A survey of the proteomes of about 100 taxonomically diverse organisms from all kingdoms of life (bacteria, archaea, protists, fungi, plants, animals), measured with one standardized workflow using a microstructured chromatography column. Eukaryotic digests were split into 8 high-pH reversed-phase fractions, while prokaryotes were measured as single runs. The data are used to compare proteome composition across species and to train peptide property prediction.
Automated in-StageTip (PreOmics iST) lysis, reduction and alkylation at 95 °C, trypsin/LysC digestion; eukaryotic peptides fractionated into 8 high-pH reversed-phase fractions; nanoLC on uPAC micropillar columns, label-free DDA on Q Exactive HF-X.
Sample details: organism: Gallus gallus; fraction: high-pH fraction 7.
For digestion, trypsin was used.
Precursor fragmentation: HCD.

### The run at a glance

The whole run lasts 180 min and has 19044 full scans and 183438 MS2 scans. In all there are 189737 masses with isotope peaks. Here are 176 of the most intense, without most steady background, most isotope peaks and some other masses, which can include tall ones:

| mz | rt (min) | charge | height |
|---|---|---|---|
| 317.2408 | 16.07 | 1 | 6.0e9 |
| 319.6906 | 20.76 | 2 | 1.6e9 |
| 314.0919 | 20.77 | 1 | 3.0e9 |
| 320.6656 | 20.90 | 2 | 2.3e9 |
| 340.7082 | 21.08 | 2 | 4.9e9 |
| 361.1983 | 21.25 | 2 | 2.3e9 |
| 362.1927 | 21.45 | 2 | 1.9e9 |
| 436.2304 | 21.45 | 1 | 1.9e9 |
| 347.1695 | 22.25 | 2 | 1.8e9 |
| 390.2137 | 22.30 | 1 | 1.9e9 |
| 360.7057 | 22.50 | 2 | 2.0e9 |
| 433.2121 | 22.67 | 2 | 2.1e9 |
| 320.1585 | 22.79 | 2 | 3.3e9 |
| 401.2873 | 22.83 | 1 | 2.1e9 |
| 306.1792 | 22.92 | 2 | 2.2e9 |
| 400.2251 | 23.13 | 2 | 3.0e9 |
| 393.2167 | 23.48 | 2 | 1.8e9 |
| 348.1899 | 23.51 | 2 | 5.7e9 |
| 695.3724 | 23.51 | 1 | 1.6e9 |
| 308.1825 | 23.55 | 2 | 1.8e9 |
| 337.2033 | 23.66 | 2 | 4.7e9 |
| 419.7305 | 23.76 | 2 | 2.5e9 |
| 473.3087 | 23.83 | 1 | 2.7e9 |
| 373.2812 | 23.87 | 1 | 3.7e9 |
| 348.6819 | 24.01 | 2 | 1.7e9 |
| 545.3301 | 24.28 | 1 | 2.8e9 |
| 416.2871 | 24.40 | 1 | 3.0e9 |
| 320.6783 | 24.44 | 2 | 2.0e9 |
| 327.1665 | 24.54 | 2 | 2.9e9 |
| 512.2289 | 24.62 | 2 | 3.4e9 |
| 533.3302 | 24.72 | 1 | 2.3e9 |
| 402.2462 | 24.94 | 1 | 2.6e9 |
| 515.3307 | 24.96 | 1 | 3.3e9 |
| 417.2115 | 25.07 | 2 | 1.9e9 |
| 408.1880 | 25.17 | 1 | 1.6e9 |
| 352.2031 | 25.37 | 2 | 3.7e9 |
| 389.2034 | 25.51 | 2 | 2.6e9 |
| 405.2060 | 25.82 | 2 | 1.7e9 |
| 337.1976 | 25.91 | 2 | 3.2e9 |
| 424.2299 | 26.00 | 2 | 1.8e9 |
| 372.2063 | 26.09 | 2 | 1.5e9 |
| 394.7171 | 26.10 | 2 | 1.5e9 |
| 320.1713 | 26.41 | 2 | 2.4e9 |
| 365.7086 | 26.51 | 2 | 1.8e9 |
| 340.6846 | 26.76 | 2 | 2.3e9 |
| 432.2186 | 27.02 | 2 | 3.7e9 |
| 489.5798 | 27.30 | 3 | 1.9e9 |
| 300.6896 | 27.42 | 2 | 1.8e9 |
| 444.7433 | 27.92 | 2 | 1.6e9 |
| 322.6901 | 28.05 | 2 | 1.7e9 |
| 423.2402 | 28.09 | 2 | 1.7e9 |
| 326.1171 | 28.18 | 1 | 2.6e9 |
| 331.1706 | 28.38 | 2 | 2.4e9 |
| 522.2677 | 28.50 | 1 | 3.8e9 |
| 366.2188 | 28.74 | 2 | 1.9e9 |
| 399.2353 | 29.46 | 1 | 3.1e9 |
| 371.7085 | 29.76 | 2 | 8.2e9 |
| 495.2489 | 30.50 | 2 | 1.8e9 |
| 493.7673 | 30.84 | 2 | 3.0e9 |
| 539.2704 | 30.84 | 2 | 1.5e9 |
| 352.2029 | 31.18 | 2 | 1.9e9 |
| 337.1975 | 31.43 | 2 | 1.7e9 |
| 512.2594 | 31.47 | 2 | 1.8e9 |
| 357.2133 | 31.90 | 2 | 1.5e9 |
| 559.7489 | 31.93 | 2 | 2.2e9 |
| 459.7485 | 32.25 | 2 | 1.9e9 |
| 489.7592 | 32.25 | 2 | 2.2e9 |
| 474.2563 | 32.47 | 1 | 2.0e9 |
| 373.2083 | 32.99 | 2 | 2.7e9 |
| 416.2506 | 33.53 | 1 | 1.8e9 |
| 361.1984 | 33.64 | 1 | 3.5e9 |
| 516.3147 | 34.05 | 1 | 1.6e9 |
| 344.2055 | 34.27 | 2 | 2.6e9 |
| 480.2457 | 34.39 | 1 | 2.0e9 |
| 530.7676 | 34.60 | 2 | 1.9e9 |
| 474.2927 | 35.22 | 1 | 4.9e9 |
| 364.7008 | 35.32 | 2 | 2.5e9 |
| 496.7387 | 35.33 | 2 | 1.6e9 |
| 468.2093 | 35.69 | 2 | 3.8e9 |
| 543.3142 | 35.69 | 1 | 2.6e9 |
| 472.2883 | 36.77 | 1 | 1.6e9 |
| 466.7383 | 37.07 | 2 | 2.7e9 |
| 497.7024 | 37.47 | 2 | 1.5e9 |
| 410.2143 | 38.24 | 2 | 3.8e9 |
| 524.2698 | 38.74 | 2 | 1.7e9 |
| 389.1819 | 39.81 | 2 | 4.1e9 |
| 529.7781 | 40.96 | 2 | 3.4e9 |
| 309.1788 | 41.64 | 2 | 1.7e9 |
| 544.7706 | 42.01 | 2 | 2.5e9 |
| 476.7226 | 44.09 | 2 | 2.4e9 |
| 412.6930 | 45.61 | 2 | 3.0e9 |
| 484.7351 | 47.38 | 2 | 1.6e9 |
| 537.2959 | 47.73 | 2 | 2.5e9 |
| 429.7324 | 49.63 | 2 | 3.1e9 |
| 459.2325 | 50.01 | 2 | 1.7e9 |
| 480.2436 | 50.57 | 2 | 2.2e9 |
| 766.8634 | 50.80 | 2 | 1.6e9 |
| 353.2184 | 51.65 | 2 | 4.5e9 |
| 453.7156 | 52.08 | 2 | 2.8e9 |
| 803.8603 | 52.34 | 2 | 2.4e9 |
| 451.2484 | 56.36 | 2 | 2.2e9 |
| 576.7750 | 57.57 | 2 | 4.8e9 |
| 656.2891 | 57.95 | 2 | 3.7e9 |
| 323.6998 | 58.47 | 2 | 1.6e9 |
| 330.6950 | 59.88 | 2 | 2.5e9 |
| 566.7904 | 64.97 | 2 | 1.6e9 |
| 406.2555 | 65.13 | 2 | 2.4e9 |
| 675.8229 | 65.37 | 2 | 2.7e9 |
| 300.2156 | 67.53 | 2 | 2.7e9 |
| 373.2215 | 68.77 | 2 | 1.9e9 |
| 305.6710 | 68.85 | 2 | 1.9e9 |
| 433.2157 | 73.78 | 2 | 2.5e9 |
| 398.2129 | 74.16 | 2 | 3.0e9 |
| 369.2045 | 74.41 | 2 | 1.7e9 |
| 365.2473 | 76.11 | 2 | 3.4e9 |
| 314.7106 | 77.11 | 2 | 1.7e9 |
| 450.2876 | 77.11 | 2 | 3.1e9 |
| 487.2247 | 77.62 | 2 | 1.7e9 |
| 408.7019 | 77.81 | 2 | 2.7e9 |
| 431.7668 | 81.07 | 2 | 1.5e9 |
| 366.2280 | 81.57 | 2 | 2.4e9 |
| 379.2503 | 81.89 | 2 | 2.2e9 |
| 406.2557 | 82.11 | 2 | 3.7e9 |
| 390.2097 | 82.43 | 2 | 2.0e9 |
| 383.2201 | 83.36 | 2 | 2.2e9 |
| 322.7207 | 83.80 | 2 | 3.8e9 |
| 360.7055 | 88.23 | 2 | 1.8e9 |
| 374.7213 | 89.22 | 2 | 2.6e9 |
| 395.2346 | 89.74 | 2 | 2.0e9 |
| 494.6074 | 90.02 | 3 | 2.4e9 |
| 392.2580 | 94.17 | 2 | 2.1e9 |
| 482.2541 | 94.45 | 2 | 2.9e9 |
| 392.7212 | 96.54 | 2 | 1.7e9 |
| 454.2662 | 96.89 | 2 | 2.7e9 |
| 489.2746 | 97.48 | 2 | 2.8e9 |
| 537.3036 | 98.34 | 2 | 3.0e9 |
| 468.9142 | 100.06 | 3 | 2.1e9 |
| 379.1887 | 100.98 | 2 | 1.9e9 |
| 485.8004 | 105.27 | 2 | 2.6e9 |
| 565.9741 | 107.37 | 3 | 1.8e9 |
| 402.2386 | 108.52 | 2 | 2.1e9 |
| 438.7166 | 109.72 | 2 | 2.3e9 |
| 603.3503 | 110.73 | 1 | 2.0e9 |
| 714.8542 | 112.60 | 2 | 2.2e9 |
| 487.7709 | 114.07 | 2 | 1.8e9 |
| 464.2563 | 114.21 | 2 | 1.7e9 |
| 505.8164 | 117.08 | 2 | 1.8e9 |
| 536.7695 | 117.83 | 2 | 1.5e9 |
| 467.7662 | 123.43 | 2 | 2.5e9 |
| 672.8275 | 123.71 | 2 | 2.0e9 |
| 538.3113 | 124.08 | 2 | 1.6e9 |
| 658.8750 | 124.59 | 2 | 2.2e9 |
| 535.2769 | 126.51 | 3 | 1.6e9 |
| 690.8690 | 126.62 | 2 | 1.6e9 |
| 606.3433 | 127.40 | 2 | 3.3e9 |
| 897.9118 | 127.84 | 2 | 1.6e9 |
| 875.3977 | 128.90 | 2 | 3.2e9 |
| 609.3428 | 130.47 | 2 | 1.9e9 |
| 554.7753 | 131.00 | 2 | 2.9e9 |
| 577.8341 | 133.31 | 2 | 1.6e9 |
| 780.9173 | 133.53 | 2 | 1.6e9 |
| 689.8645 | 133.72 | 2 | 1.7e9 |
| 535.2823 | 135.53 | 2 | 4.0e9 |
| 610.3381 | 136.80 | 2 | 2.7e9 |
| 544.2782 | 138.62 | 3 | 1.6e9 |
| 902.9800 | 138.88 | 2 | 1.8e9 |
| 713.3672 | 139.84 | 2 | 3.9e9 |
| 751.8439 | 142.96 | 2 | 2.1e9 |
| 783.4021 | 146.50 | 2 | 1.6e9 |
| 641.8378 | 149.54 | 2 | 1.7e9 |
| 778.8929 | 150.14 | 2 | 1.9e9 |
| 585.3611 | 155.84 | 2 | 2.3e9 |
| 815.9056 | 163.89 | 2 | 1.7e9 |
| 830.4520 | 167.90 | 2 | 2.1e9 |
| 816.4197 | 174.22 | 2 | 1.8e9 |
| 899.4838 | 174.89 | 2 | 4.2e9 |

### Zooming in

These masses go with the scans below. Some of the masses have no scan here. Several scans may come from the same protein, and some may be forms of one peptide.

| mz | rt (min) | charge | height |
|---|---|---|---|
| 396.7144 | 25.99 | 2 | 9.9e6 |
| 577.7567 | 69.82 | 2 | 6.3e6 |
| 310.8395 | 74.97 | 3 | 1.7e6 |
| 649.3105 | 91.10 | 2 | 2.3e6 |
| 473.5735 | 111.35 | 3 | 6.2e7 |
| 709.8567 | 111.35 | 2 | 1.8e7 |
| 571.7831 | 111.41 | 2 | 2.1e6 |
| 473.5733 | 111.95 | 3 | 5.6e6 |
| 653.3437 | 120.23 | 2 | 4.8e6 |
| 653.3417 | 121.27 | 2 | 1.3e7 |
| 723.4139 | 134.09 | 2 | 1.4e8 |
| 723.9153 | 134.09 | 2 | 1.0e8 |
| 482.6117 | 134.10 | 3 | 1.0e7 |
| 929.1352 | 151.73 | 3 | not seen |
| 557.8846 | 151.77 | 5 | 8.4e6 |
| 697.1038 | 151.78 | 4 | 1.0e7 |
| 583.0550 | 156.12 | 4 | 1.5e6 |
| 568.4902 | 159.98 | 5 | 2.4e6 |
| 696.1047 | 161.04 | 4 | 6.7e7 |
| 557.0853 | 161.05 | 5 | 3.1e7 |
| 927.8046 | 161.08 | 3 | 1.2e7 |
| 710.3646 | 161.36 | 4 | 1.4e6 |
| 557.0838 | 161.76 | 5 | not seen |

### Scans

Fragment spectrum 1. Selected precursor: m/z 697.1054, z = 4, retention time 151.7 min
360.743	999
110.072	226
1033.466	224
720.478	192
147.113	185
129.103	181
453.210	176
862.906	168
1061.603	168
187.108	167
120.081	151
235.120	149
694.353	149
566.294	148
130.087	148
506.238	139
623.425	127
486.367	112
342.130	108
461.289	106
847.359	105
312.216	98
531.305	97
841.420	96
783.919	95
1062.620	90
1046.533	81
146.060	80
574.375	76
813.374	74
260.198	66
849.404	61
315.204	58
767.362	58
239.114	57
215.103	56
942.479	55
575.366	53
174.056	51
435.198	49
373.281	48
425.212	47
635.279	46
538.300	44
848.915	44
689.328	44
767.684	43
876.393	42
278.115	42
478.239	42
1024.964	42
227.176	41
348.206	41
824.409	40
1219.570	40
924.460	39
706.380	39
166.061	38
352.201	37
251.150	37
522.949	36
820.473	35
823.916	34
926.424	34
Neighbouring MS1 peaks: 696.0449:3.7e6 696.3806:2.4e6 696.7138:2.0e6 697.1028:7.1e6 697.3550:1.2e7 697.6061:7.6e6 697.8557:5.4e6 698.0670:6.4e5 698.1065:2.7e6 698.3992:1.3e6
Ranked matches:
1) DVTHIQFTSW[Trp->Kynurenin]PDHGVPEDPHLLLK - 0.85
Protein: Receptor-type tyrosine-protein phosphatase C (PTPRC, A0A8V0YFC8)
Annotated peaks: y6++ = 360.743, imm. H = 110.072, b18++ = 1033.466, y6 = 720.478, y1 = 147.113, y1-H2O = 129.103, b4 = 453.210, b15++ = 862.906, y9 = 1061.603, a2 = 187.108, imm. F = 120.081, int. PH = 235.120, b6 = 694.353, b5 = 566.294, y1-NH3 = 130.087, int. PDHGV = 506.238, y5 = 623.425, y4 = 486.367, int. PED = 342.130, int. PHLL = 461.289, y5++ = 312.216, y9++ = 531.305, b7 = 841.420, y14++ = 783.919, y18++ = 1046.533, int. PHLLL = 574.375, b14++ = 813.374, y2 = 260.198, int. TH = 239.114, b2 = 215.103, b4-H2O = 435.198, y3 = 373.281, a4 = 425.212, a5 = 538.300, int. PEDPHL = 689.328, int. SW[Trp->Kynurenin] = 278.115, b18-NH3++ = 1024.964, int. LL = 227.176, int. PHL = 348.206, b10 = 1219.570, b8-H2O = 924.460, int. THI = 352.201, int. HI = 251.150, y14+++ = 522.949

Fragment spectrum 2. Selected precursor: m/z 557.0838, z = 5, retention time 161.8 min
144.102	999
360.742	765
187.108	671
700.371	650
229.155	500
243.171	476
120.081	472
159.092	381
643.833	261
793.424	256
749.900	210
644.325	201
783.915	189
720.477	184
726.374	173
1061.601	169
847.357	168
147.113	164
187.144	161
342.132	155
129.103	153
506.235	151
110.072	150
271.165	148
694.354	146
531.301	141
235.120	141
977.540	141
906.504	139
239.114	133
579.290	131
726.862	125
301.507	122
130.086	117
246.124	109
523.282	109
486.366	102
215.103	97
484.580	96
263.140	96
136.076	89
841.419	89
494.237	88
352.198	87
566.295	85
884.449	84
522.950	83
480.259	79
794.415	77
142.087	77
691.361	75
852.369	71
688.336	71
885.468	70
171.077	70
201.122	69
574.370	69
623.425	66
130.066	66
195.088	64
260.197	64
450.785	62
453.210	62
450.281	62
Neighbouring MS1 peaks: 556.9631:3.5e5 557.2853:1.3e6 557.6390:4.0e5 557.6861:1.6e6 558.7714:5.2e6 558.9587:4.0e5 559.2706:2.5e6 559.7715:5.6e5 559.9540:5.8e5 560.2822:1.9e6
Against scan 1, this peptide measures about 4.01 Da lighter. Shared peaks include scan 1's y4, y5, y6, y6++, y9, y9++, y14++ and y14+++.
Ranked matches:
1) DVTHIQFTSWPDHGVPEDPHLLLK - 0.99
Protein: Receptor-type tyrosine-protein phosphatase C (PTPRC, A0A8V0YFC8)
Annotated peaks: y6++ = 360.742, a2 = 187.108, y2-NH3 = 243.171, imm. F = 120.081, imm. W = 159.092, y14++ = 783.915, y6 = 720.477, y9 = 1061.601, y1 = 147.113, y3++ = 187.144, int. PED = 342.132, y1-H2O = 129.103, int. PDHGV = 506.235, imm. H = 110.072, b6 = 694.354, y9++ = 531.301, int. PH = 235.120, int. TH = 239.114, y1-NH3 = 130.086, y14+++ isotope = 523.282, y4 = 486.366, b2 = 215.103, b7 = 841.419, int. THI = 352.198, b5 = 566.295, y14+++ = 522.950, int. THIQ = 480.259, int. VT = 201.122, int. PHLLL = 574.370, y5 = 623.425, int. HG = 195.088, y2 = 260.197, b4 = 453.210

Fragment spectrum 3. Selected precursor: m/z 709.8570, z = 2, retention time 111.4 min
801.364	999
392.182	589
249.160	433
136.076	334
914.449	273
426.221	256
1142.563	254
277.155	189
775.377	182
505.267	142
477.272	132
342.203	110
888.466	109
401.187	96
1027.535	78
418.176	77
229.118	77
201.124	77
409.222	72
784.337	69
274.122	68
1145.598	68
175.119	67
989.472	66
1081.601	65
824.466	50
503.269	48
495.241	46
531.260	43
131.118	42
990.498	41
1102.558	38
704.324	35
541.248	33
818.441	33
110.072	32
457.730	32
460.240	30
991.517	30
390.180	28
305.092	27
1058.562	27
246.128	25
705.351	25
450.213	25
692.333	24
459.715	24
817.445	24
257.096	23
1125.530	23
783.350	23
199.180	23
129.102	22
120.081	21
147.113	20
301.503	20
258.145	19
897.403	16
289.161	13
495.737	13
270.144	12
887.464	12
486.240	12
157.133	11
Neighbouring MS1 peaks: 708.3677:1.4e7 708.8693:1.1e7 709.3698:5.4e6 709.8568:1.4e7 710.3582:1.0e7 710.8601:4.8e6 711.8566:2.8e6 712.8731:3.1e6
Ranked matches:
1) YIDILPYDHNR - 0.99
Protein: Receptor-type tyrosine-protein phosphatase C (PTPRC, A0A8V0YFC8)
Annotated peaks: y6 = 801.364, b3 = 392.182, a2 = 249.160, imm. Y = 136.076, y7 = 914.449, y3 = 426.221, y9 = 1142.563, b2 = 277.155, b4 = 505.267, a4 = 477.272, int. IDI = 342.203, y6++ = 401.187, y8 = 1027.535, int. ID = 229.118, int. ID-CO = 201.124, y6-NH3 = 784.337, y1 = 175.119, y4 = 541.248, imm. H = 110.072, y7++ = 457.730, y9-NH3 = 1125.530, y6-H2O = 783.350, y2 = 289.161

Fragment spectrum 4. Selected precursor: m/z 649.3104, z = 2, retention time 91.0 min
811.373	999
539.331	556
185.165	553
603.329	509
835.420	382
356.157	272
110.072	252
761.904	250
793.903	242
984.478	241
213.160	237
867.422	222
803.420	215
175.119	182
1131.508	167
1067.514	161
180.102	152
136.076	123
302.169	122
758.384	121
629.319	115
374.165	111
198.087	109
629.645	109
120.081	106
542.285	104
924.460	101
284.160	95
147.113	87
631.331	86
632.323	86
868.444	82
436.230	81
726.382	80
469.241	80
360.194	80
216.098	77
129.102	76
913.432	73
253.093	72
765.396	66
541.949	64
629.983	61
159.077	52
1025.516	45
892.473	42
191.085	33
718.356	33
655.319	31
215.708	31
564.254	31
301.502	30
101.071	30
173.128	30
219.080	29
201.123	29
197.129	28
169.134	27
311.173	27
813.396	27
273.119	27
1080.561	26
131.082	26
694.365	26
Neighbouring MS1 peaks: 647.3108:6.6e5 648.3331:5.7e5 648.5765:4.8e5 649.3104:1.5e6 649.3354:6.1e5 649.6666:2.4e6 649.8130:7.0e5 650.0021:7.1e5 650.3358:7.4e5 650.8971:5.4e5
Ranked matches:
1) SANTIPYDFNR - 0.99
Protein: Receptor-type tyrosine-protein phosphatase C (PTPRC, A0A8V0YFC8)
Annotated peaks: y6 = 811.373, b4-H2O = 356.157, y1 = 175.119, imm. Y = 136.076, b4 = 374.165, imm. F = 120.081, y7 = 924.460, y3 = 436.230, b5-H2O = 469.241, b2 = 159.077, y8 = 1025.516, b3 = 273.119, a2 = 131.082

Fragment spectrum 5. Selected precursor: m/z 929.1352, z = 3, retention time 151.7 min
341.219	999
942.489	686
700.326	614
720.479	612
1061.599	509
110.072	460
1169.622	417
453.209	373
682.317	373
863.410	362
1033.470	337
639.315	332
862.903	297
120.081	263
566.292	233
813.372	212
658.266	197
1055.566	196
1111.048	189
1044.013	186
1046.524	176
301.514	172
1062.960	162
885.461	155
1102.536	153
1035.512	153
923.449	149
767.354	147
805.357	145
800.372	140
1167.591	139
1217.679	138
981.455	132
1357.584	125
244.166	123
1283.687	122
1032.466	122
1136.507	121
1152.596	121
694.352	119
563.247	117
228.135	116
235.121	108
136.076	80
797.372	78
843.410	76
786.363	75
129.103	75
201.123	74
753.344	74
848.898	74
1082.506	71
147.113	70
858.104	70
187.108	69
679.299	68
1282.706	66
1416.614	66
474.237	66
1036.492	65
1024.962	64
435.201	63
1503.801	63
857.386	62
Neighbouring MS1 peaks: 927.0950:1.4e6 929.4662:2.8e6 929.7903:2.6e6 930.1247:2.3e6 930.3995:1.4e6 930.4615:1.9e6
Ranked matches:
1) DVTHIQFTSW[Trp->Kynurenin]PDHGVPEDPHLLLK - 0.35
Protein: Receptor-type tyrosine-protein phosphatase C (PTPRC, A0A8V0YFC8), if the peptide is right
Annotated peaks: y6 = 720.479, y9 = 1061.599, imm. H = 110.072, b4 = 453.209, b15++ isotope = 863.410, b18++ = 1033.470, b15++ = 862.903, imm. F = 120.081, b5 = 566.292, b14++ = 813.372, y18++ = 1046.524, y11 = 1217.679, b6 = 694.352, y1-H2O = 129.103, y1 = 147.113, a2 = 187.108, b18-NH3++ = 1024.962, b4-H2O = 435.201

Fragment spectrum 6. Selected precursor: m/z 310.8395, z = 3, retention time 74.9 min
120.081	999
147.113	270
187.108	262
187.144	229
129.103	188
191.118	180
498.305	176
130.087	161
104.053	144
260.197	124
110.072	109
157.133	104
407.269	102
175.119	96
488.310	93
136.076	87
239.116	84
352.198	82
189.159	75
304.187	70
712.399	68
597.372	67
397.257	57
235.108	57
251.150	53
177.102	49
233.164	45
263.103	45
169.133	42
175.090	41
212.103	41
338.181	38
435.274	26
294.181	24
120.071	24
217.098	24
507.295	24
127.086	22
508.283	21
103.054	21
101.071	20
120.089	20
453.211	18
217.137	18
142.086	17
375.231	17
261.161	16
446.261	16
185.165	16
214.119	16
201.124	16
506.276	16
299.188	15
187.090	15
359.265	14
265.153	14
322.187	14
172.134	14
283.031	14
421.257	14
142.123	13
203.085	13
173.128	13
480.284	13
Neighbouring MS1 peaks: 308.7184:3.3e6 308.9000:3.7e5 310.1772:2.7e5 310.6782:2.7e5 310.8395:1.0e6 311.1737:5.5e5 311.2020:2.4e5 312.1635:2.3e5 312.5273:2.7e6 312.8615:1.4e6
Ranked matches:
1) AFDVTHLK - 0.99
Protein: Receptor-type tyrosine-protein phosphatase C (PTPRC, A0A8V0YFC8)
Annotated peaks: imm. F = 120.081, y1 = 147.113, y1-H2O = 129.103, a2 = 191.118, y4 = 498.305, y1-NH3 = 130.087, y2 = 260.197, imm. H = 110.072, int. TH = 239.116, int. THL = 352.198, y6 = 712.399, y5 = 597.372, y3 = 397.257, int. FD-CO = 235.108, int. HL = 251.150, int. FD = 263.103, int. VTH = 338.181, int. DVTH = 453.211, int. VT = 201.124, y5++ = 299.188, int. VT-CO = 173.128

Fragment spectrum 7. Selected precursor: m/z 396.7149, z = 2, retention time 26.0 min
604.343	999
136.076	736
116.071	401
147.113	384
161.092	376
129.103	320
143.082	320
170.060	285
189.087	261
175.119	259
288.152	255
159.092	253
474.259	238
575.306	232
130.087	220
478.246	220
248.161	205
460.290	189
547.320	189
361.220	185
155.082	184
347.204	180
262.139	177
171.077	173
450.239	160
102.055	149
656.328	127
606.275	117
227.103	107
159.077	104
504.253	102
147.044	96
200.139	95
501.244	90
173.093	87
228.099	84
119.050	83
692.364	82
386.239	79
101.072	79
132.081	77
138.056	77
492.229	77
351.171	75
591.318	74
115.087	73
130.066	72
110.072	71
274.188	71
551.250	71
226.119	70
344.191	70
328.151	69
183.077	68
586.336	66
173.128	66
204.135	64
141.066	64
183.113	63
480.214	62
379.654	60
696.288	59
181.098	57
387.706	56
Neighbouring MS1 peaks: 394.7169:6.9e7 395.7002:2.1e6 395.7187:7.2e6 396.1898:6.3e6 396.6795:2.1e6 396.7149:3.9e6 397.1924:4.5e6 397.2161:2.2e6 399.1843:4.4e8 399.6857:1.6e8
Ranked matches:
1) STGSVSVR - 0.99
Protein: Receptor-type tyrosine-protein phosphatase C (PTPRC, A0A8V0YFC8)
Annotated peaks: y6 = 604.343, a2 = 161.092, b2 = 189.087, y1 = 175.119, y4 = 460.290, y5 = 547.320, y3 = 361.220, b2-H2O = 171.077, b3-H2O = 228.099, y2 = 274.188, y3-NH3 = 344.191, y6-H2O = 586.336, parent-H2O++ = 387.706

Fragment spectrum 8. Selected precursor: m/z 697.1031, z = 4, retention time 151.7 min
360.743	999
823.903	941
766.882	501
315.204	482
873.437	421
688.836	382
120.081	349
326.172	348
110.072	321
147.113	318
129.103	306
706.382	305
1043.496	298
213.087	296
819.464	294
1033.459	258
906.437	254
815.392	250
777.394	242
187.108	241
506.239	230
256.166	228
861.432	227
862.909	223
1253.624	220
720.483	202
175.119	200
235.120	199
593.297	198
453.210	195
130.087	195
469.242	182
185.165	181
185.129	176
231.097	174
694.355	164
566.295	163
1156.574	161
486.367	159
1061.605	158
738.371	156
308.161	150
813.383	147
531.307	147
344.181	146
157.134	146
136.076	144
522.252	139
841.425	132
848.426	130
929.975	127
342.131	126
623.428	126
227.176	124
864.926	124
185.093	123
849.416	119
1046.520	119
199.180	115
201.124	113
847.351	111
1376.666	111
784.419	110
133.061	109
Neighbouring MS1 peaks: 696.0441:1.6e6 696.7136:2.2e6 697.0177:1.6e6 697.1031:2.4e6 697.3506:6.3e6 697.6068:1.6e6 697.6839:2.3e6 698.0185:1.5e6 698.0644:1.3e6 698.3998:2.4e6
Ranked matches:
1) DVTHIQFTSW[Trp->Kynurenin]PDHGVPEDPHLLLK - 0.35
Protein: Receptor-type tyrosine-protein phosphatase C (PTPRC, A0A8V0YFC8), if the peptide is right
Annotated peaks: y6++ = 360.743, imm. F = 120.081, int. VPE = 326.172, imm. H = 110.072, y1 = 147.113, y1-H2O = 129.103, b18++ = 1033.459, a2 = 187.108, int. PDHGV = 506.239, b15++ = 862.909, y6 = 720.483, b4 = 453.210, y1-NH3 = 130.087, b6 = 694.355, b5 = 566.295, y4 = 486.367, y9 = 1061.605, int. VPE-H2O = 308.161, b14++ = 813.383, y9++ = 531.307, b7 = 841.425, int. PED = 342.131, y5 = 623.428, y18++ = 1046.520

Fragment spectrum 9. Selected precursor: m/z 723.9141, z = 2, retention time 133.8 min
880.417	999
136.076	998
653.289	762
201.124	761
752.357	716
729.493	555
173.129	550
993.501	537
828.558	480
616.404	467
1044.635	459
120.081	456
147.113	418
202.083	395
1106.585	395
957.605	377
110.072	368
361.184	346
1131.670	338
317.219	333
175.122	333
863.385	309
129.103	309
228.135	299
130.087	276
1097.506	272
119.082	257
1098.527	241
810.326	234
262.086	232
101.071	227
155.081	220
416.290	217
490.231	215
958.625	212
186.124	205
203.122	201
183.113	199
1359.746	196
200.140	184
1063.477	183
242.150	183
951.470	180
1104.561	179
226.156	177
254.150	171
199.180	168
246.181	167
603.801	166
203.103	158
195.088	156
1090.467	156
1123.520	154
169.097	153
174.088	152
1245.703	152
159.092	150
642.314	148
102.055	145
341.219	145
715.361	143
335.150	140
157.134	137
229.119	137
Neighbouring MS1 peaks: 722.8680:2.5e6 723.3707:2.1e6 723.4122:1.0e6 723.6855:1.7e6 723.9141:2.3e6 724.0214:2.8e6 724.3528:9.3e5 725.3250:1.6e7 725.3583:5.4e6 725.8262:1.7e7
Ranked matches:
1) LSNSSEVISLVAVK at M+1 - 0.99
Protein: Receptor-type tyrosine-protein phosphatase C (PTPRC, A0A8V0YFC8)
Annotated peaks: b2 = 201.124, y7 = 729.493, a2 = 173.129, y8 = 828.558, y6 = 616.404, y10 = 1044.635, y1 = 147.113, y9 = 957.605, y11 = 1131.670, y3 = 317.219, y1-H2O = 129.103, y1-NH3 = 130.087, y4 = 416.290, b2-H2O = 183.113, y2 = 246.181, y12 = 1245.703, imm. E = 102.055

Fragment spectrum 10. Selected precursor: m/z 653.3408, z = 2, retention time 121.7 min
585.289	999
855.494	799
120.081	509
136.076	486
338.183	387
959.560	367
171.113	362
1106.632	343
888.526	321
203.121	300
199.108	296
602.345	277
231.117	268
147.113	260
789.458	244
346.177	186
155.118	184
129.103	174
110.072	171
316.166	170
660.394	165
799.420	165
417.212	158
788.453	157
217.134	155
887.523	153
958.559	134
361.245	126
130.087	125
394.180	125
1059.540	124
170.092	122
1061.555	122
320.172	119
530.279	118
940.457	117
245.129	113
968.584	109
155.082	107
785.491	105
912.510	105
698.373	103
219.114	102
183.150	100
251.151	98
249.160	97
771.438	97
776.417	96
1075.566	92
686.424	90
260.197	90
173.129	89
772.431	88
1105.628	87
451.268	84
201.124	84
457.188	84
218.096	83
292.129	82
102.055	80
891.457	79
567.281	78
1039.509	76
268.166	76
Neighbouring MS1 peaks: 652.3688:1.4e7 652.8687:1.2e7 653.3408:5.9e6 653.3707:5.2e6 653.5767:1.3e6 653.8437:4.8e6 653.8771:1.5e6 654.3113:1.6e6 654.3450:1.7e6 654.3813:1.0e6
Ranked matches:
1) VMYLTIPPDEK - 0.95
Protein: Receptor-type tyrosine-protein phosphatase C (PTPRC, A0A8V0YFC8)
Annotated peaks: y5 = 585.289, imm. Y = 136.076, a2 = 203.121, b2 = 231.117, y1 = 147.113, y1-H2O = 129.103, y7 = 799.420, y1-NH3 = 130.087, b3 = 394.180, y8 = 912.510, y6 = 698.373, y9 = 1075.566, imm. E = 102.055, y5-H2O = 567.281
Probably co-isolated: TPFAVQAEVTLK (2+, m/z 652.37): b2 = 199.108, y2 = 260.197, b3 = 346.177, y3 = 361.245, b4 = 417.212, y6 = 660.394, y7 = 788.453, y8 = 887.523, y9 = 958.559, y10 = 1105.628

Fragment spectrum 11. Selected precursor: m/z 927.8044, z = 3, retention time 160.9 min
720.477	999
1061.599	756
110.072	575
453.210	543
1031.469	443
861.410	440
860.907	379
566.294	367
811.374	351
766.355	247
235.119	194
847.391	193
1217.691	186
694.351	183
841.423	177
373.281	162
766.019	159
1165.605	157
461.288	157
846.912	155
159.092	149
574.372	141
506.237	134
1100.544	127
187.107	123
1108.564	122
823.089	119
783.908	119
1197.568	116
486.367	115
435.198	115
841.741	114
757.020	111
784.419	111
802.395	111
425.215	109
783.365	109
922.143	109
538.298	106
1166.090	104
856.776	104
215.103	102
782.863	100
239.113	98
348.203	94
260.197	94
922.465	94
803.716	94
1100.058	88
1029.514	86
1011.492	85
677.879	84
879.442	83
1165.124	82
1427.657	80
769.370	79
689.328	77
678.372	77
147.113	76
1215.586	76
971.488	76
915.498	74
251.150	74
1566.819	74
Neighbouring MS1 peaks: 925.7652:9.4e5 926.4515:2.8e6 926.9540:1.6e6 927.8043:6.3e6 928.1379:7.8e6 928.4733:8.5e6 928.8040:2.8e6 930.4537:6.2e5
Same neutral mass as scan 2, in a different charge state. Shared peaks include that scan's b5, b6, b7, y1, y2, y4, y6 and y9.
Ranked matches:
1) DVTHIQFTSWPDHGVPEDPHLLLK - 0.99
Protein: Receptor-type tyrosine-protein phosphatase C (PTPRC, A0A8V0YFC8)
Annotated peaks: y6 = 720.477, y9 = 1061.599, imm. H = 110.072, b4 = 453.210, b18++ = 1031.469, b15++ isotope = 861.410, b15++ = 860.907, b5 = 566.294, b14++ = 811.374, int. PH = 235.119, y11 = 1217.691, b6 = 694.351, b7 = 841.423, y3 = 373.281, int. PHLL = 461.288, imm. W = 159.092, int. PHLLL = 574.372, int. PDHGV = 506.237, a2 = 187.107, y19++ = 1108.564, b10-H2O = 1197.568, y4 = 486.367, b4-H2O = 435.198, a4 = 425.215, b13++ isotope = 783.365, a5 = 538.298, b2 = 215.103, b13++ = 782.863, int. TH = 239.113, int. PHL = 348.203, y2 = 260.197, y19-NH3++ = 1100.058, b9-H2O = 1011.492, y12++ = 677.879, b12 = 1427.657, int. PEDPHL = 689.328, y1 = 147.113, b10 = 1215.586, int. HI = 251.150, y14 = 1566.819

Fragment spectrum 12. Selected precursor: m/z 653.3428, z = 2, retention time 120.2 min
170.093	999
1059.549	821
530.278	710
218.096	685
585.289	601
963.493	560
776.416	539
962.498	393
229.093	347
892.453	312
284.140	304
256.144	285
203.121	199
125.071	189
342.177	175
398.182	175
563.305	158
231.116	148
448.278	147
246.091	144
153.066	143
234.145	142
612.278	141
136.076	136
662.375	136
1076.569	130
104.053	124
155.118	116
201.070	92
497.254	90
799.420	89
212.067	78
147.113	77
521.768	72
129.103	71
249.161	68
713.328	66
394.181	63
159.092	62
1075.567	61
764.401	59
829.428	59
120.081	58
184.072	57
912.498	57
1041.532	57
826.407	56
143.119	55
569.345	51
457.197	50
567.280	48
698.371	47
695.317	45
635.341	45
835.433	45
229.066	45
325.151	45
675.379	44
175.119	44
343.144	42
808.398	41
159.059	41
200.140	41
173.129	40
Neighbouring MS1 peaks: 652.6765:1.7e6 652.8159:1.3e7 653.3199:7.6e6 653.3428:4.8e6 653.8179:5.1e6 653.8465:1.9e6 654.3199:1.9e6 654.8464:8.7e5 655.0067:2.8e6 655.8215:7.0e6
The same precursor as scan 10, but 2 min earlier. Shared peaks include scan 10's b2, b3, y1, y5, y6, y7, y8 and y9.
Ranked matches:
1) VMYLTIPPDEK - 0.90
Protein: Receptor-type tyrosine-protein phosphatase C (PTPRC, A0A8V0YFC8)
Annotated peaks: y5 = 585.289, y5-H2O++ = 284.140, a2 = 203.121, b2 = 231.116, imm. Y = 136.076, imm. M = 104.053, y7 = 799.420, y1 = 147.113, y1-H2O = 129.103, b3 = 394.181, y9 = 1075.567, y8 = 912.498, y5-H2O = 567.280, y6 = 698.371
Probably co-isolated: NMPWNVDTLSK (2+, m/z 652.82): y2 = 234.145, b2 = 246.091, b3 = 343.144, y4 = 448.278, y5 = 563.305, y6 = 662.375, y7 = 776.416, y8 = 962.498, y9 = 1059.549

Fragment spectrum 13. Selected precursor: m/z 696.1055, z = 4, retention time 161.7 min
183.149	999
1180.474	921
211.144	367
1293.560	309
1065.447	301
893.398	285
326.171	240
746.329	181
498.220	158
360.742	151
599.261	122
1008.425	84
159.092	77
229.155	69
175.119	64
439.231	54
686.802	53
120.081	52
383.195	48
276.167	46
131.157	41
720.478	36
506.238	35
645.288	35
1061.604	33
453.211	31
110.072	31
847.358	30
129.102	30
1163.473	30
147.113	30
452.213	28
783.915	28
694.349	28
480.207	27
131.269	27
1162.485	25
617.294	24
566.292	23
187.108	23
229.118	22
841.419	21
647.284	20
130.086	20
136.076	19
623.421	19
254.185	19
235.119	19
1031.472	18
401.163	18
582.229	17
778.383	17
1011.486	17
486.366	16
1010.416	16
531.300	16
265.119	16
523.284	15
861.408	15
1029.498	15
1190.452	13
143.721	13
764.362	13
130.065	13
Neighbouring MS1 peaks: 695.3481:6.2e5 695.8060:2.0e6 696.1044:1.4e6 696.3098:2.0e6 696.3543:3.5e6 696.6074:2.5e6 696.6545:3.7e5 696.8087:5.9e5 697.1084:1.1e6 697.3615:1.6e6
Same neutral mass as scan 11, at another charge. Shared peaks include that scan's b5, b6, b7, b18++, y1, y4, y6 and y9.
Ranked matches:
1) DVTHIQFTSWPDHGVPEDPHLLLK - 0.90
Protein: Receptor-type tyrosine-protein phosphatase C (PTPRC, A0A8V0YFC8)
Annotated peaks: y6++ = 360.742, imm. W = 159.092, imm. F = 120.081, y6 = 720.478, y9 = 1061.604, b4 = 453.211, imm. H = 110.072, y1-H2O = 129.102, y1 = 147.113, y14++ = 783.915, b6 = 694.349, b5 = 566.292, a2 = 187.108, b7 = 841.419, y1-NH3 = 130.086, y5 = 623.421, b18++ = 1031.472, b9-H2O = 1011.486, y4 = 486.366, y9++ = 531.300, b9 = 1029.498

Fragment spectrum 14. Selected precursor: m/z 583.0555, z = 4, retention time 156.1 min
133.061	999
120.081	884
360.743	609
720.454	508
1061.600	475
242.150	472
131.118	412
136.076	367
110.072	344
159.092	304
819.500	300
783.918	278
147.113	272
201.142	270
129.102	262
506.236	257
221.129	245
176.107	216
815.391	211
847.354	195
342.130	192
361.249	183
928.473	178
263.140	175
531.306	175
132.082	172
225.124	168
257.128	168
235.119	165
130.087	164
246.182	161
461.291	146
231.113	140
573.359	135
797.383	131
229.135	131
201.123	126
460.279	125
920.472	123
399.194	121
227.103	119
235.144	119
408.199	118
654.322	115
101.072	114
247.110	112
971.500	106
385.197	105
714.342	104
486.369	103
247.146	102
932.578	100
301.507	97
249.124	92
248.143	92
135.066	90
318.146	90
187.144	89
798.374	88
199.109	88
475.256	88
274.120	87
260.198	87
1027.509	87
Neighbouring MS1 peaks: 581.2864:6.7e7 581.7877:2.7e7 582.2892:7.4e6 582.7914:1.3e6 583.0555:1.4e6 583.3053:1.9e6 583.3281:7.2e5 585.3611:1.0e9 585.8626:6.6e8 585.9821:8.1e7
Relative to scan 2, this peptide measures about 452.19 Da lighter. Shared peaks include that scan's y1, y2, y3++, y4, y6++, y9, y9++ and y14++.
Ranked matches:
1) IQFTSWPDHGVPEDPHLLLK - 0.90
Protein: Receptor-type tyrosine-protein phosphatase C (PTPRC, A0A8V0YFC8)
Annotated peaks: imm. F = 120.081, y6++ = 360.743, y9 = 1061.600, b2 = 242.150, imm. H = 110.072, imm. W = 159.092, y14++ = 783.918, y1 = 147.113, y1-H2O = 129.102, int. PDHGV = 506.236, int. PED = 342.130, y9++ = 531.306, b2-NH3 = 225.124, y1-NH3 = 130.087, int. PHLL = 461.291, y16++ = 920.472, imm. Q = 101.072, y4 = 486.369, y3++ = 187.144, y2 = 260.198

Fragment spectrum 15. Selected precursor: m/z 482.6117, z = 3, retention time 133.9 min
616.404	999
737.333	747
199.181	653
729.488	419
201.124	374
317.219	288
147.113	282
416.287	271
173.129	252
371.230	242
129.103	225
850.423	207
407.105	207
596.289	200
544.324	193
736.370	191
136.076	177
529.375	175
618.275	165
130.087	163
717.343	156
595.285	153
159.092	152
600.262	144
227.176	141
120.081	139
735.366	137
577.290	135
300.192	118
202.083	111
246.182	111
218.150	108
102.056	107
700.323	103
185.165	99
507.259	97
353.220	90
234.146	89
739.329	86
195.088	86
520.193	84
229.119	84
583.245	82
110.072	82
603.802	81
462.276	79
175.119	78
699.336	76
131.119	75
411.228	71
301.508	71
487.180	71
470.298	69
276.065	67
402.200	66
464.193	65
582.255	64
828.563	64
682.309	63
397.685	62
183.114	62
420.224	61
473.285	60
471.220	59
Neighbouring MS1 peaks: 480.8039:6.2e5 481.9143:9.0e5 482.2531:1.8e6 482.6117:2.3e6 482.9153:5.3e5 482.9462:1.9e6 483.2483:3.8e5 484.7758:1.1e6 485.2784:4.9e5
Ranked matches:
1) LSNSSEVISLVAVK - 0.99
Protein: Receptor-type tyrosine-protein phosphatase C (PTPRC, A0A8V0YFC8)
Annotated peaks: y6 = 616.404, y7 = 729.488, b2 = 201.124, y3 = 317.219, y1 = 147.113, y4 = 416.287, a2 = 173.129, int. SLVA = 371.230, y1-H2O = 129.103, y5 = 529.375, b6 = 618.275, y1-NH3 = 130.087, b7 = 717.343, b6-H2O = 600.262, y3-NH3 = 300.192, int. SN = 202.083, y2 = 246.182, imm. E = 102.056, b7-NH3 = 700.323, int. EV = 229.119, b7-H2O = 699.336, y9-H2O++ = 470.298, b4 = 402.200, y8 = 828.563, b2-H2O = 183.114, b5-H2O = 471.220
Probably co-isolated: GHTADLLDLSWSK (3+, m/z 481.58): b2 = 195.088, y2 = 234.146, y3 = 420.224, y4 = 507.259, b6 = 595.285, y6 = 735.366

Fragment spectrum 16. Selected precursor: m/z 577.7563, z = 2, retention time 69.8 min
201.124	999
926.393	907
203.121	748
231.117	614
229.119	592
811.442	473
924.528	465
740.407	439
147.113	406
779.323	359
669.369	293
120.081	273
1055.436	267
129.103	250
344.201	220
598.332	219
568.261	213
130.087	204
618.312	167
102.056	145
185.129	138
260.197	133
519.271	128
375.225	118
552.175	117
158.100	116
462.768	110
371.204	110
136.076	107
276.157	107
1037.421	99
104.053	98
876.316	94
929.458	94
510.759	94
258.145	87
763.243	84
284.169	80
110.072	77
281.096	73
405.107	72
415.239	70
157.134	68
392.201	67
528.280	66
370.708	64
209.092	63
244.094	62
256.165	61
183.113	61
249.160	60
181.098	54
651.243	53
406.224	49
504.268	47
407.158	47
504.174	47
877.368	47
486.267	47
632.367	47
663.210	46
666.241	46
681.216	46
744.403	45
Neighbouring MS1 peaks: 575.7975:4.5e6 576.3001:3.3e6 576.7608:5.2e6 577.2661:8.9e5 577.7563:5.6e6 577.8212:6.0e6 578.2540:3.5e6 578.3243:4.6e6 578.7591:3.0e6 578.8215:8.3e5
Ranked matches:
1) VEFC[Carbamidomethyl]N[Deamidated]EVEK - 0.98
Protein: Receptor-type tyrosine-protein phosphatase C (PTPRC, A0A8V0YFC8)
Annotated peaks: a2 = 201.124, y7 = 926.393, b2 = 229.119, y1 = 147.113, y6 = 779.323, imm. F = 120.081, y8 = 1055.436, y1-H2O = 129.103, y1-NH3 = 130.087, imm. E = 102.056, y3 = 375.225, int. EFC[Carbamidomethyl]N[Deamidated] = 552.175, y2 = 276.157, y8-H2O = 1037.421, y2-H2O = 258.145, int. C[Carbamidomethyl]N[Deamidated]E = 405.107, b5 = 651.243, y4 = 504.268, int. C[Carbamidomethyl]N[Deamidated]EV = 504.174

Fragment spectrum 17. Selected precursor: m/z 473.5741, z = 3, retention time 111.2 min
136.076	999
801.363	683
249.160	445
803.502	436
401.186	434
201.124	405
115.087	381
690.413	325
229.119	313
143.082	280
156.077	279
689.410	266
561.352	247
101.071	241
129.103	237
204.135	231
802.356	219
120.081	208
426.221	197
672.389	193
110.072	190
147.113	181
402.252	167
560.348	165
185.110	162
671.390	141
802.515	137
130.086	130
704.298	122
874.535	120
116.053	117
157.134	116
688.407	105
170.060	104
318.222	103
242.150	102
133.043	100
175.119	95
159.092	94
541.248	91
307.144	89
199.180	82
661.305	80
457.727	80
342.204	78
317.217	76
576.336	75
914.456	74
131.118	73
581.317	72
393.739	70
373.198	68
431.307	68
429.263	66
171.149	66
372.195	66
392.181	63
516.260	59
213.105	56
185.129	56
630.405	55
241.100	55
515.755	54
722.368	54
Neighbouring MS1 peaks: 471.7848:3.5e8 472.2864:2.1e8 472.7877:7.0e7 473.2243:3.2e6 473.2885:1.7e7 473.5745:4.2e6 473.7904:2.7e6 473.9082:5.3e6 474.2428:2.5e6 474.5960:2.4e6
Same neutral mass as scan 3, at another charge and at about the same time. Recurring here: scan 3's b3, y1, y3, y4, y6, y6++, y7 and y7++.
Ranked matches:
1) YIDILPYDHNR - 0.99
Protein: Receptor-type tyrosine-protein phosphatase C (PTPRC, A0A8V0YFC8)
Annotated peaks: imm. Y = 136.076, y6 = 801.363, a2 = 249.160, y6++ = 401.186, y3 = 426.221, imm. H = 110.072, y1 = 175.119, y4 = 541.248, y7++ = 457.727, int. IDI = 342.204, y7 = 914.456, b3 = 392.181

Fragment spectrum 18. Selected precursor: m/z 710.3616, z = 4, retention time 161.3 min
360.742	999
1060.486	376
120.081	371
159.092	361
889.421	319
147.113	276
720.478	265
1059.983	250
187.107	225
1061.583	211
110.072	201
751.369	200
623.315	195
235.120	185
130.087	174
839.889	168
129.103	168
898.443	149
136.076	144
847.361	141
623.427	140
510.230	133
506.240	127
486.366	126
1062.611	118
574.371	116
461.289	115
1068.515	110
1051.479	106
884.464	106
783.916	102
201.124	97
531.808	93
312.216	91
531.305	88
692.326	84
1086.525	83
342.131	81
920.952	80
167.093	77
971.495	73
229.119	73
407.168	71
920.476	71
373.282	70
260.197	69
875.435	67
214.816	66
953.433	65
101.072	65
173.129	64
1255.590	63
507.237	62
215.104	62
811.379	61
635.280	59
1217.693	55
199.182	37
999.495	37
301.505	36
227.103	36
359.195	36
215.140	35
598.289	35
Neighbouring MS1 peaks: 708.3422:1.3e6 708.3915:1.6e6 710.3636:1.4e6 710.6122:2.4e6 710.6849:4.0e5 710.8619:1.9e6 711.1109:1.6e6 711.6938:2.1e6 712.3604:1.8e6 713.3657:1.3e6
Compared with scan 13, the neutral mass is about 57.02 Da heavier. Shared peaks include that scan's y1, y4, y5, y6, y6++, y9++ and y14++. Moved by the same mass: scan 13's b4 to 510.230, b5 to 623.315, b6 to 751.369, b7 to 898.443, b9 to 1086.525.
Ranked matches:
1) DVTH[Carbamidomethyl]IQFTSWPDHGVPEDPHLLLK - 0.70
Protein: Receptor-type tyrosine-protein phosphatase C (PTPRC, A0A8V0YFC8), if the peptide is right
Annotated peaks: y6++ = 360.742, b18++ isotope = 1060.486, imm. F = 120.081, imm. W = 159.092, b15++ = 889.421, y1 = 147.113, y6 = 720.478, b18++ = 1059.983, a2 = 187.107, imm. H = 110.072, b6 = 751.369, b5 = 623.315, int. PH = 235.120, y1-NH3 = 130.087, b14++ = 839.889, y1-H2O = 129.103, b7 = 898.443, y5 = 623.427, b4 = 510.230, int. PDHGV = 506.240, y4 = 486.366, int. PHLLL = 574.371, int. PHLL = 461.289, b9-H2O = 1068.515, b18-NH3++ = 1051.479, y14++ = 783.916, int. VT = 201.124, y9++ isotope = 531.808, y5++ = 312.216, y9++ = 531.305, b9 = 1086.525, int. PED = 342.131, a8 = 971.495, int. PDHG = 407.168, y16++ = 920.476, y3 = 373.282, y2 = 260.197, imm. Q = 101.072, int. VT-CO = 173.129, b10-NH3 = 1255.590, b2 = 215.104, b13++ = 811.379, y11 = 1217.693, b8 = 999.495, int. PE = 227.103

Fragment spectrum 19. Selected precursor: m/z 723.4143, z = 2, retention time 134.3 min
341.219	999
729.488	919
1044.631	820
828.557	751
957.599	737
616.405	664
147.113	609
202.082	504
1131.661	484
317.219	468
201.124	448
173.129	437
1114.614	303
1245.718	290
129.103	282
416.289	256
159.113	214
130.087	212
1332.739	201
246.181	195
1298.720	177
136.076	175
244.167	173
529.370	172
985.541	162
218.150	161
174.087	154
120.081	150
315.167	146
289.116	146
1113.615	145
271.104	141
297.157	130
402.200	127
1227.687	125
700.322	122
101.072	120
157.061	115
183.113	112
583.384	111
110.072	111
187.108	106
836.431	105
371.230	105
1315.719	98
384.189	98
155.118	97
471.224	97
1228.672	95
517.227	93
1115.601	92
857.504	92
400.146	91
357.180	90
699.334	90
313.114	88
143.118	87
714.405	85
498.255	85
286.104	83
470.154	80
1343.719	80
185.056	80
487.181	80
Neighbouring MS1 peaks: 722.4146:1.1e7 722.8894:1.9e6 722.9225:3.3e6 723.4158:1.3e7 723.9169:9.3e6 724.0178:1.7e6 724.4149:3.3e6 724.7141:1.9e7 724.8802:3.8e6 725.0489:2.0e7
Same neutral mass as scan 15, at another charge and at about the same time. Recurring here: scan 15's y1, y2, y3, y4, y5, y6, y7 and y8.
Ranked matches:
1) LSNSSEVISLVAVK - 0.99
Protein: Receptor-type tyrosine-protein phosphatase C (PTPRC, A0A8V0YFC8)
Annotated peaks: y7 = 729.488, y10 = 1044.631, y8 = 828.557, y9 = 957.599, y6 = 616.405, y1 = 147.113, int. SN = 202.082, y11 = 1131.661, y3 = 317.219, b2 = 201.124, a2 = 173.129, y12 = 1245.718, y1-H2O = 129.103, y4 = 416.289, y1-NH3 = 130.087, y13 = 1332.739, y2 = 246.181, y5 = 529.370, int. SN-CO = 174.087, b3 = 315.167, int. SNS = 289.116, int. SNS-H2O = 271.104, b3-H2O = 297.157, b4 = 402.200, y12-H2O = 1227.687, b7-NH3 = 700.322, b2-H2O = 183.113, int. SLVA = 371.230, y13-NH3 = 1315.719, b4-H2O = 384.189, b5-H2O = 471.224, y12-NH3 = 1228.672, b7-H2O = 699.334, parent-H2O++ = 714.405

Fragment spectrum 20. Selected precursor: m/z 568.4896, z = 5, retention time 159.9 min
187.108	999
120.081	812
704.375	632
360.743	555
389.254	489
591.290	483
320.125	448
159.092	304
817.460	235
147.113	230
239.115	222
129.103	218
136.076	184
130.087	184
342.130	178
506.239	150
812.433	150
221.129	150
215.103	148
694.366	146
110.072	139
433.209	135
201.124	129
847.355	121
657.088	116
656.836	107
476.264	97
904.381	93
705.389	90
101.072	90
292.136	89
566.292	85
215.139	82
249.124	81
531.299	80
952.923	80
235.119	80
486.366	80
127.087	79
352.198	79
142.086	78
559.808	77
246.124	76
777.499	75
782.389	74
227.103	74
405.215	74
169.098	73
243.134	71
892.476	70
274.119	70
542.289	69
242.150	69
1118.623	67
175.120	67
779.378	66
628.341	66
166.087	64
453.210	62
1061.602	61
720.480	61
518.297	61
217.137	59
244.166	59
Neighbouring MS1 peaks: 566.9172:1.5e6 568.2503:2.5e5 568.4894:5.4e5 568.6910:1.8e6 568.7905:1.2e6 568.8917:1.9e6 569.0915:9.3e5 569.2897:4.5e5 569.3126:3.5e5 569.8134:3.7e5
Ranked matches:
1) DVTHIQFTSWPDH[Carbamidomethyl]GVPEDPHLLLK - 0.20
2) DVTHIQFTSWPDHGVPEDPH[Carbamidomethyl]LLLK - 0.15
Protein: Receptor-type tyrosine-protein phosphatase C (PTPRC, A0A8V0YFC8), if the peptide is right
Annotated peaks for the first candidate: a2 = 187.108, imm. F = 120.081, y6++ = 360.743, imm. W = 159.092, y1 = 147.113, int. TH = 239.115, y1-H2O = 129.103, y1-NH3 = 130.087, int. PED = 342.130, y14++ = 812.433, int. FT-CO = 221.129, b2 = 215.103, imm. H = 110.072, int. VT = 201.124, imm. Q = 101.072, b5 = 566.292, int. FT = 249.124, y9++ = 531.299, int. PH = 235.119, y4 = 486.366, int. THI = 352.198, int. SW-CO = 246.124, int. PE = 227.103, int. SW = 274.119, int. IQ = 242.150, b4 = 453.210, y9 = 1061.602, y6 = 720.480

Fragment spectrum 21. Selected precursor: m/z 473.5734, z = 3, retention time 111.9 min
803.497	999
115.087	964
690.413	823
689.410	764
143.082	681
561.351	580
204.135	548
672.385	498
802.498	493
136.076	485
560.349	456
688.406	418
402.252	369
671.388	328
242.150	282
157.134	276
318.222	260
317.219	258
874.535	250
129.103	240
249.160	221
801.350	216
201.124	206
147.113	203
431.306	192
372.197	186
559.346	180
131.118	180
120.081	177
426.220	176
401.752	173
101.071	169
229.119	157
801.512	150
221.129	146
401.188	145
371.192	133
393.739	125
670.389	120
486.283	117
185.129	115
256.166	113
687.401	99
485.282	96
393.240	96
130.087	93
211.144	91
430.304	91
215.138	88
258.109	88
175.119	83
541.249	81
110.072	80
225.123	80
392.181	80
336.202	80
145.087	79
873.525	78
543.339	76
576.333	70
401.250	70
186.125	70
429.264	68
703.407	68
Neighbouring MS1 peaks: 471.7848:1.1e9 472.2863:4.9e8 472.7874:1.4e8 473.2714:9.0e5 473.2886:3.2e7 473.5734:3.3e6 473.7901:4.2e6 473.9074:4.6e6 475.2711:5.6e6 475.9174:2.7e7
The same neutral mass as scan 3, at another charge and at about the same time. The peaks in common include that scan's b3, y1, y3, y4, y6 and y6++.
Ranked matches:
1) YIDILPYDHNR - 0.90
Protein: Receptor-type tyrosine-protein phosphatase C (PTPRC, A0A8V0YFC8)
Annotated peaks: imm. Y = 136.076, a2 = 249.160, y6 = 801.350, y3 = 426.220, y6++ = 401.188, y1 = 175.119, y4 = 541.249, imm. H = 110.072, b3 = 392.181, y2++ = 145.087

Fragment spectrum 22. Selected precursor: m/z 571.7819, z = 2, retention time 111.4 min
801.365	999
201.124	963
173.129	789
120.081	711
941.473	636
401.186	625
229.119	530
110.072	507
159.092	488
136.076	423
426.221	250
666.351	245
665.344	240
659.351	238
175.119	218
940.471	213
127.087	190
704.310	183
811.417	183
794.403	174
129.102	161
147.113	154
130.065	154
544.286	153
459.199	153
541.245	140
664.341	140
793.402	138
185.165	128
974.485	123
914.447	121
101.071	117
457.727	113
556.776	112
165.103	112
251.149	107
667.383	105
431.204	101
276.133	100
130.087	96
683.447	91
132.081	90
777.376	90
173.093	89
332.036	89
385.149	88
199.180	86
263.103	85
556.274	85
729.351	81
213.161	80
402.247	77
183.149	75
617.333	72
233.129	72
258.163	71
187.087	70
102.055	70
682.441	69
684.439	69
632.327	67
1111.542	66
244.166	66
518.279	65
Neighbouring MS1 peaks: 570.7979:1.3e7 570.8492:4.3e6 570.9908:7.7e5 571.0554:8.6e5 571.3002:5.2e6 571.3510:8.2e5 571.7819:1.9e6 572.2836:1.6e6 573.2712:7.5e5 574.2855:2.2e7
Relative to scan 21, this peptide measures about 276.15 Da lighter. Recurring here: scan 21's y1, y3, y4, y6 and y6++.
Ranked matches:
1) DILPYDHNR - 0.99
Protein: Receptor-type tyrosine-protein phosphatase C (PTPRC, A0A8V0YFC8)
Annotated peaks: y6 = 801.365, a2 = 201.124, y6++ = 401.186, b2 = 229.119, imm. H = 110.072, imm. Y = 136.076, y3 = 426.221, y1 = 175.119, y5 = 704.310, y4 = 541.245, y7 = 914.447, y7++ = 457.727

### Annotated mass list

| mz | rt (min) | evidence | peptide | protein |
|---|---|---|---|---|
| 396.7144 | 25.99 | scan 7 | STGSVSVR | PTPRC |
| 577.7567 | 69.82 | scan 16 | VEFC[Carbamidomethyl]N[Deamidated]EVEK | PTPRC |
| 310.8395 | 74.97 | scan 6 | AFDVTHLK | PTPRC |
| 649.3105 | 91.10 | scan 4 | SANTIPYDFNR | PTPRC |
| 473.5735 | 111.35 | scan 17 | YIDILPYDHNR | PTPRC |
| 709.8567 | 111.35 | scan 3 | YIDILPYDHNR | PTPRC |
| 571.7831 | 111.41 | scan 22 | DILPYDHNR | PTPRC |
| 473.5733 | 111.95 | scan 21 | YIDILPYDHNR | PTPRC |
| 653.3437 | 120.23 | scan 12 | VMYLTIPPDEK | PTPRC |
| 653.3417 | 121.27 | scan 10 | VMYLTIPPDEK | PTPRC |
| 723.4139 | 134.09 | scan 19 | LSNSSEVISLVAVK | PTPRC |
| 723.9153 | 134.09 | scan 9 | LSNSSEVISLVAVK at M+1 | PTPRC |
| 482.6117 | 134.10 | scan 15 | LSNSSEVISLVAVK | PTPRC |
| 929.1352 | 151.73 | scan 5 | DVTHIQFTSW[Trp->Kynurenin]PDHGVPEDPHLLLK (only a guess) | PTPRC, if the peptide is right |
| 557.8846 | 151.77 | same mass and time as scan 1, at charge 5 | DVTHIQFTSW[Trp->Kynurenin]PDHGVPEDPHLLLK | PTPRC |
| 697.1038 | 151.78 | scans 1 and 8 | DVTHIQFTSW[Trp->Kynurenin]PDHGVPEDPHLLLK | PTPRC |
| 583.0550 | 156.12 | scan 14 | IQFTSWPDHGVPEDPHLLLK | PTPRC |
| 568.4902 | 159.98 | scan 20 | DVTHIQFTSWPDH[Carbamidomethyl]GVPEDPHLLLK (only a guess) | PTPRC, if the peptide is right |
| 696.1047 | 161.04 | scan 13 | DVTHIQFTSWPDHGVPEDPHLLLK | PTPRC |
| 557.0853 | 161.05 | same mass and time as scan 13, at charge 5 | DVTHIQFTSWPDHGVPEDPHLLLK | PTPRC |
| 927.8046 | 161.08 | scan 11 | DVTHIQFTSWPDHGVPEDPHLLLK | PTPRC |
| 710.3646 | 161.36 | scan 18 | DVTH[Carbamidomethyl]IQFTSWPDHGVPEDPHLLLK (uncertain) | PTPRC, if the peptide is right |
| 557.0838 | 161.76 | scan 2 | DVTHIQFTSWPDHGVPEDPHLLLK | PTPRC |

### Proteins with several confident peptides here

- Scans 1, 2, 3, 4, 6, 7, 9, 10, 11, 12, 13, 14, 15, 16, 17, 19, 21 and 22: 10 peptides of Receptor-type tyrosine-protein phosphatase C (PTPRC, A0A8V0YFC8). These scans cover residues 211-221, 383-390, 541-554, 616-626, 743-766, 907-917, 1036-1043 and 1178-1186 of its 1237 residues. Scans 5, 8, 18 and 20 may belong here too.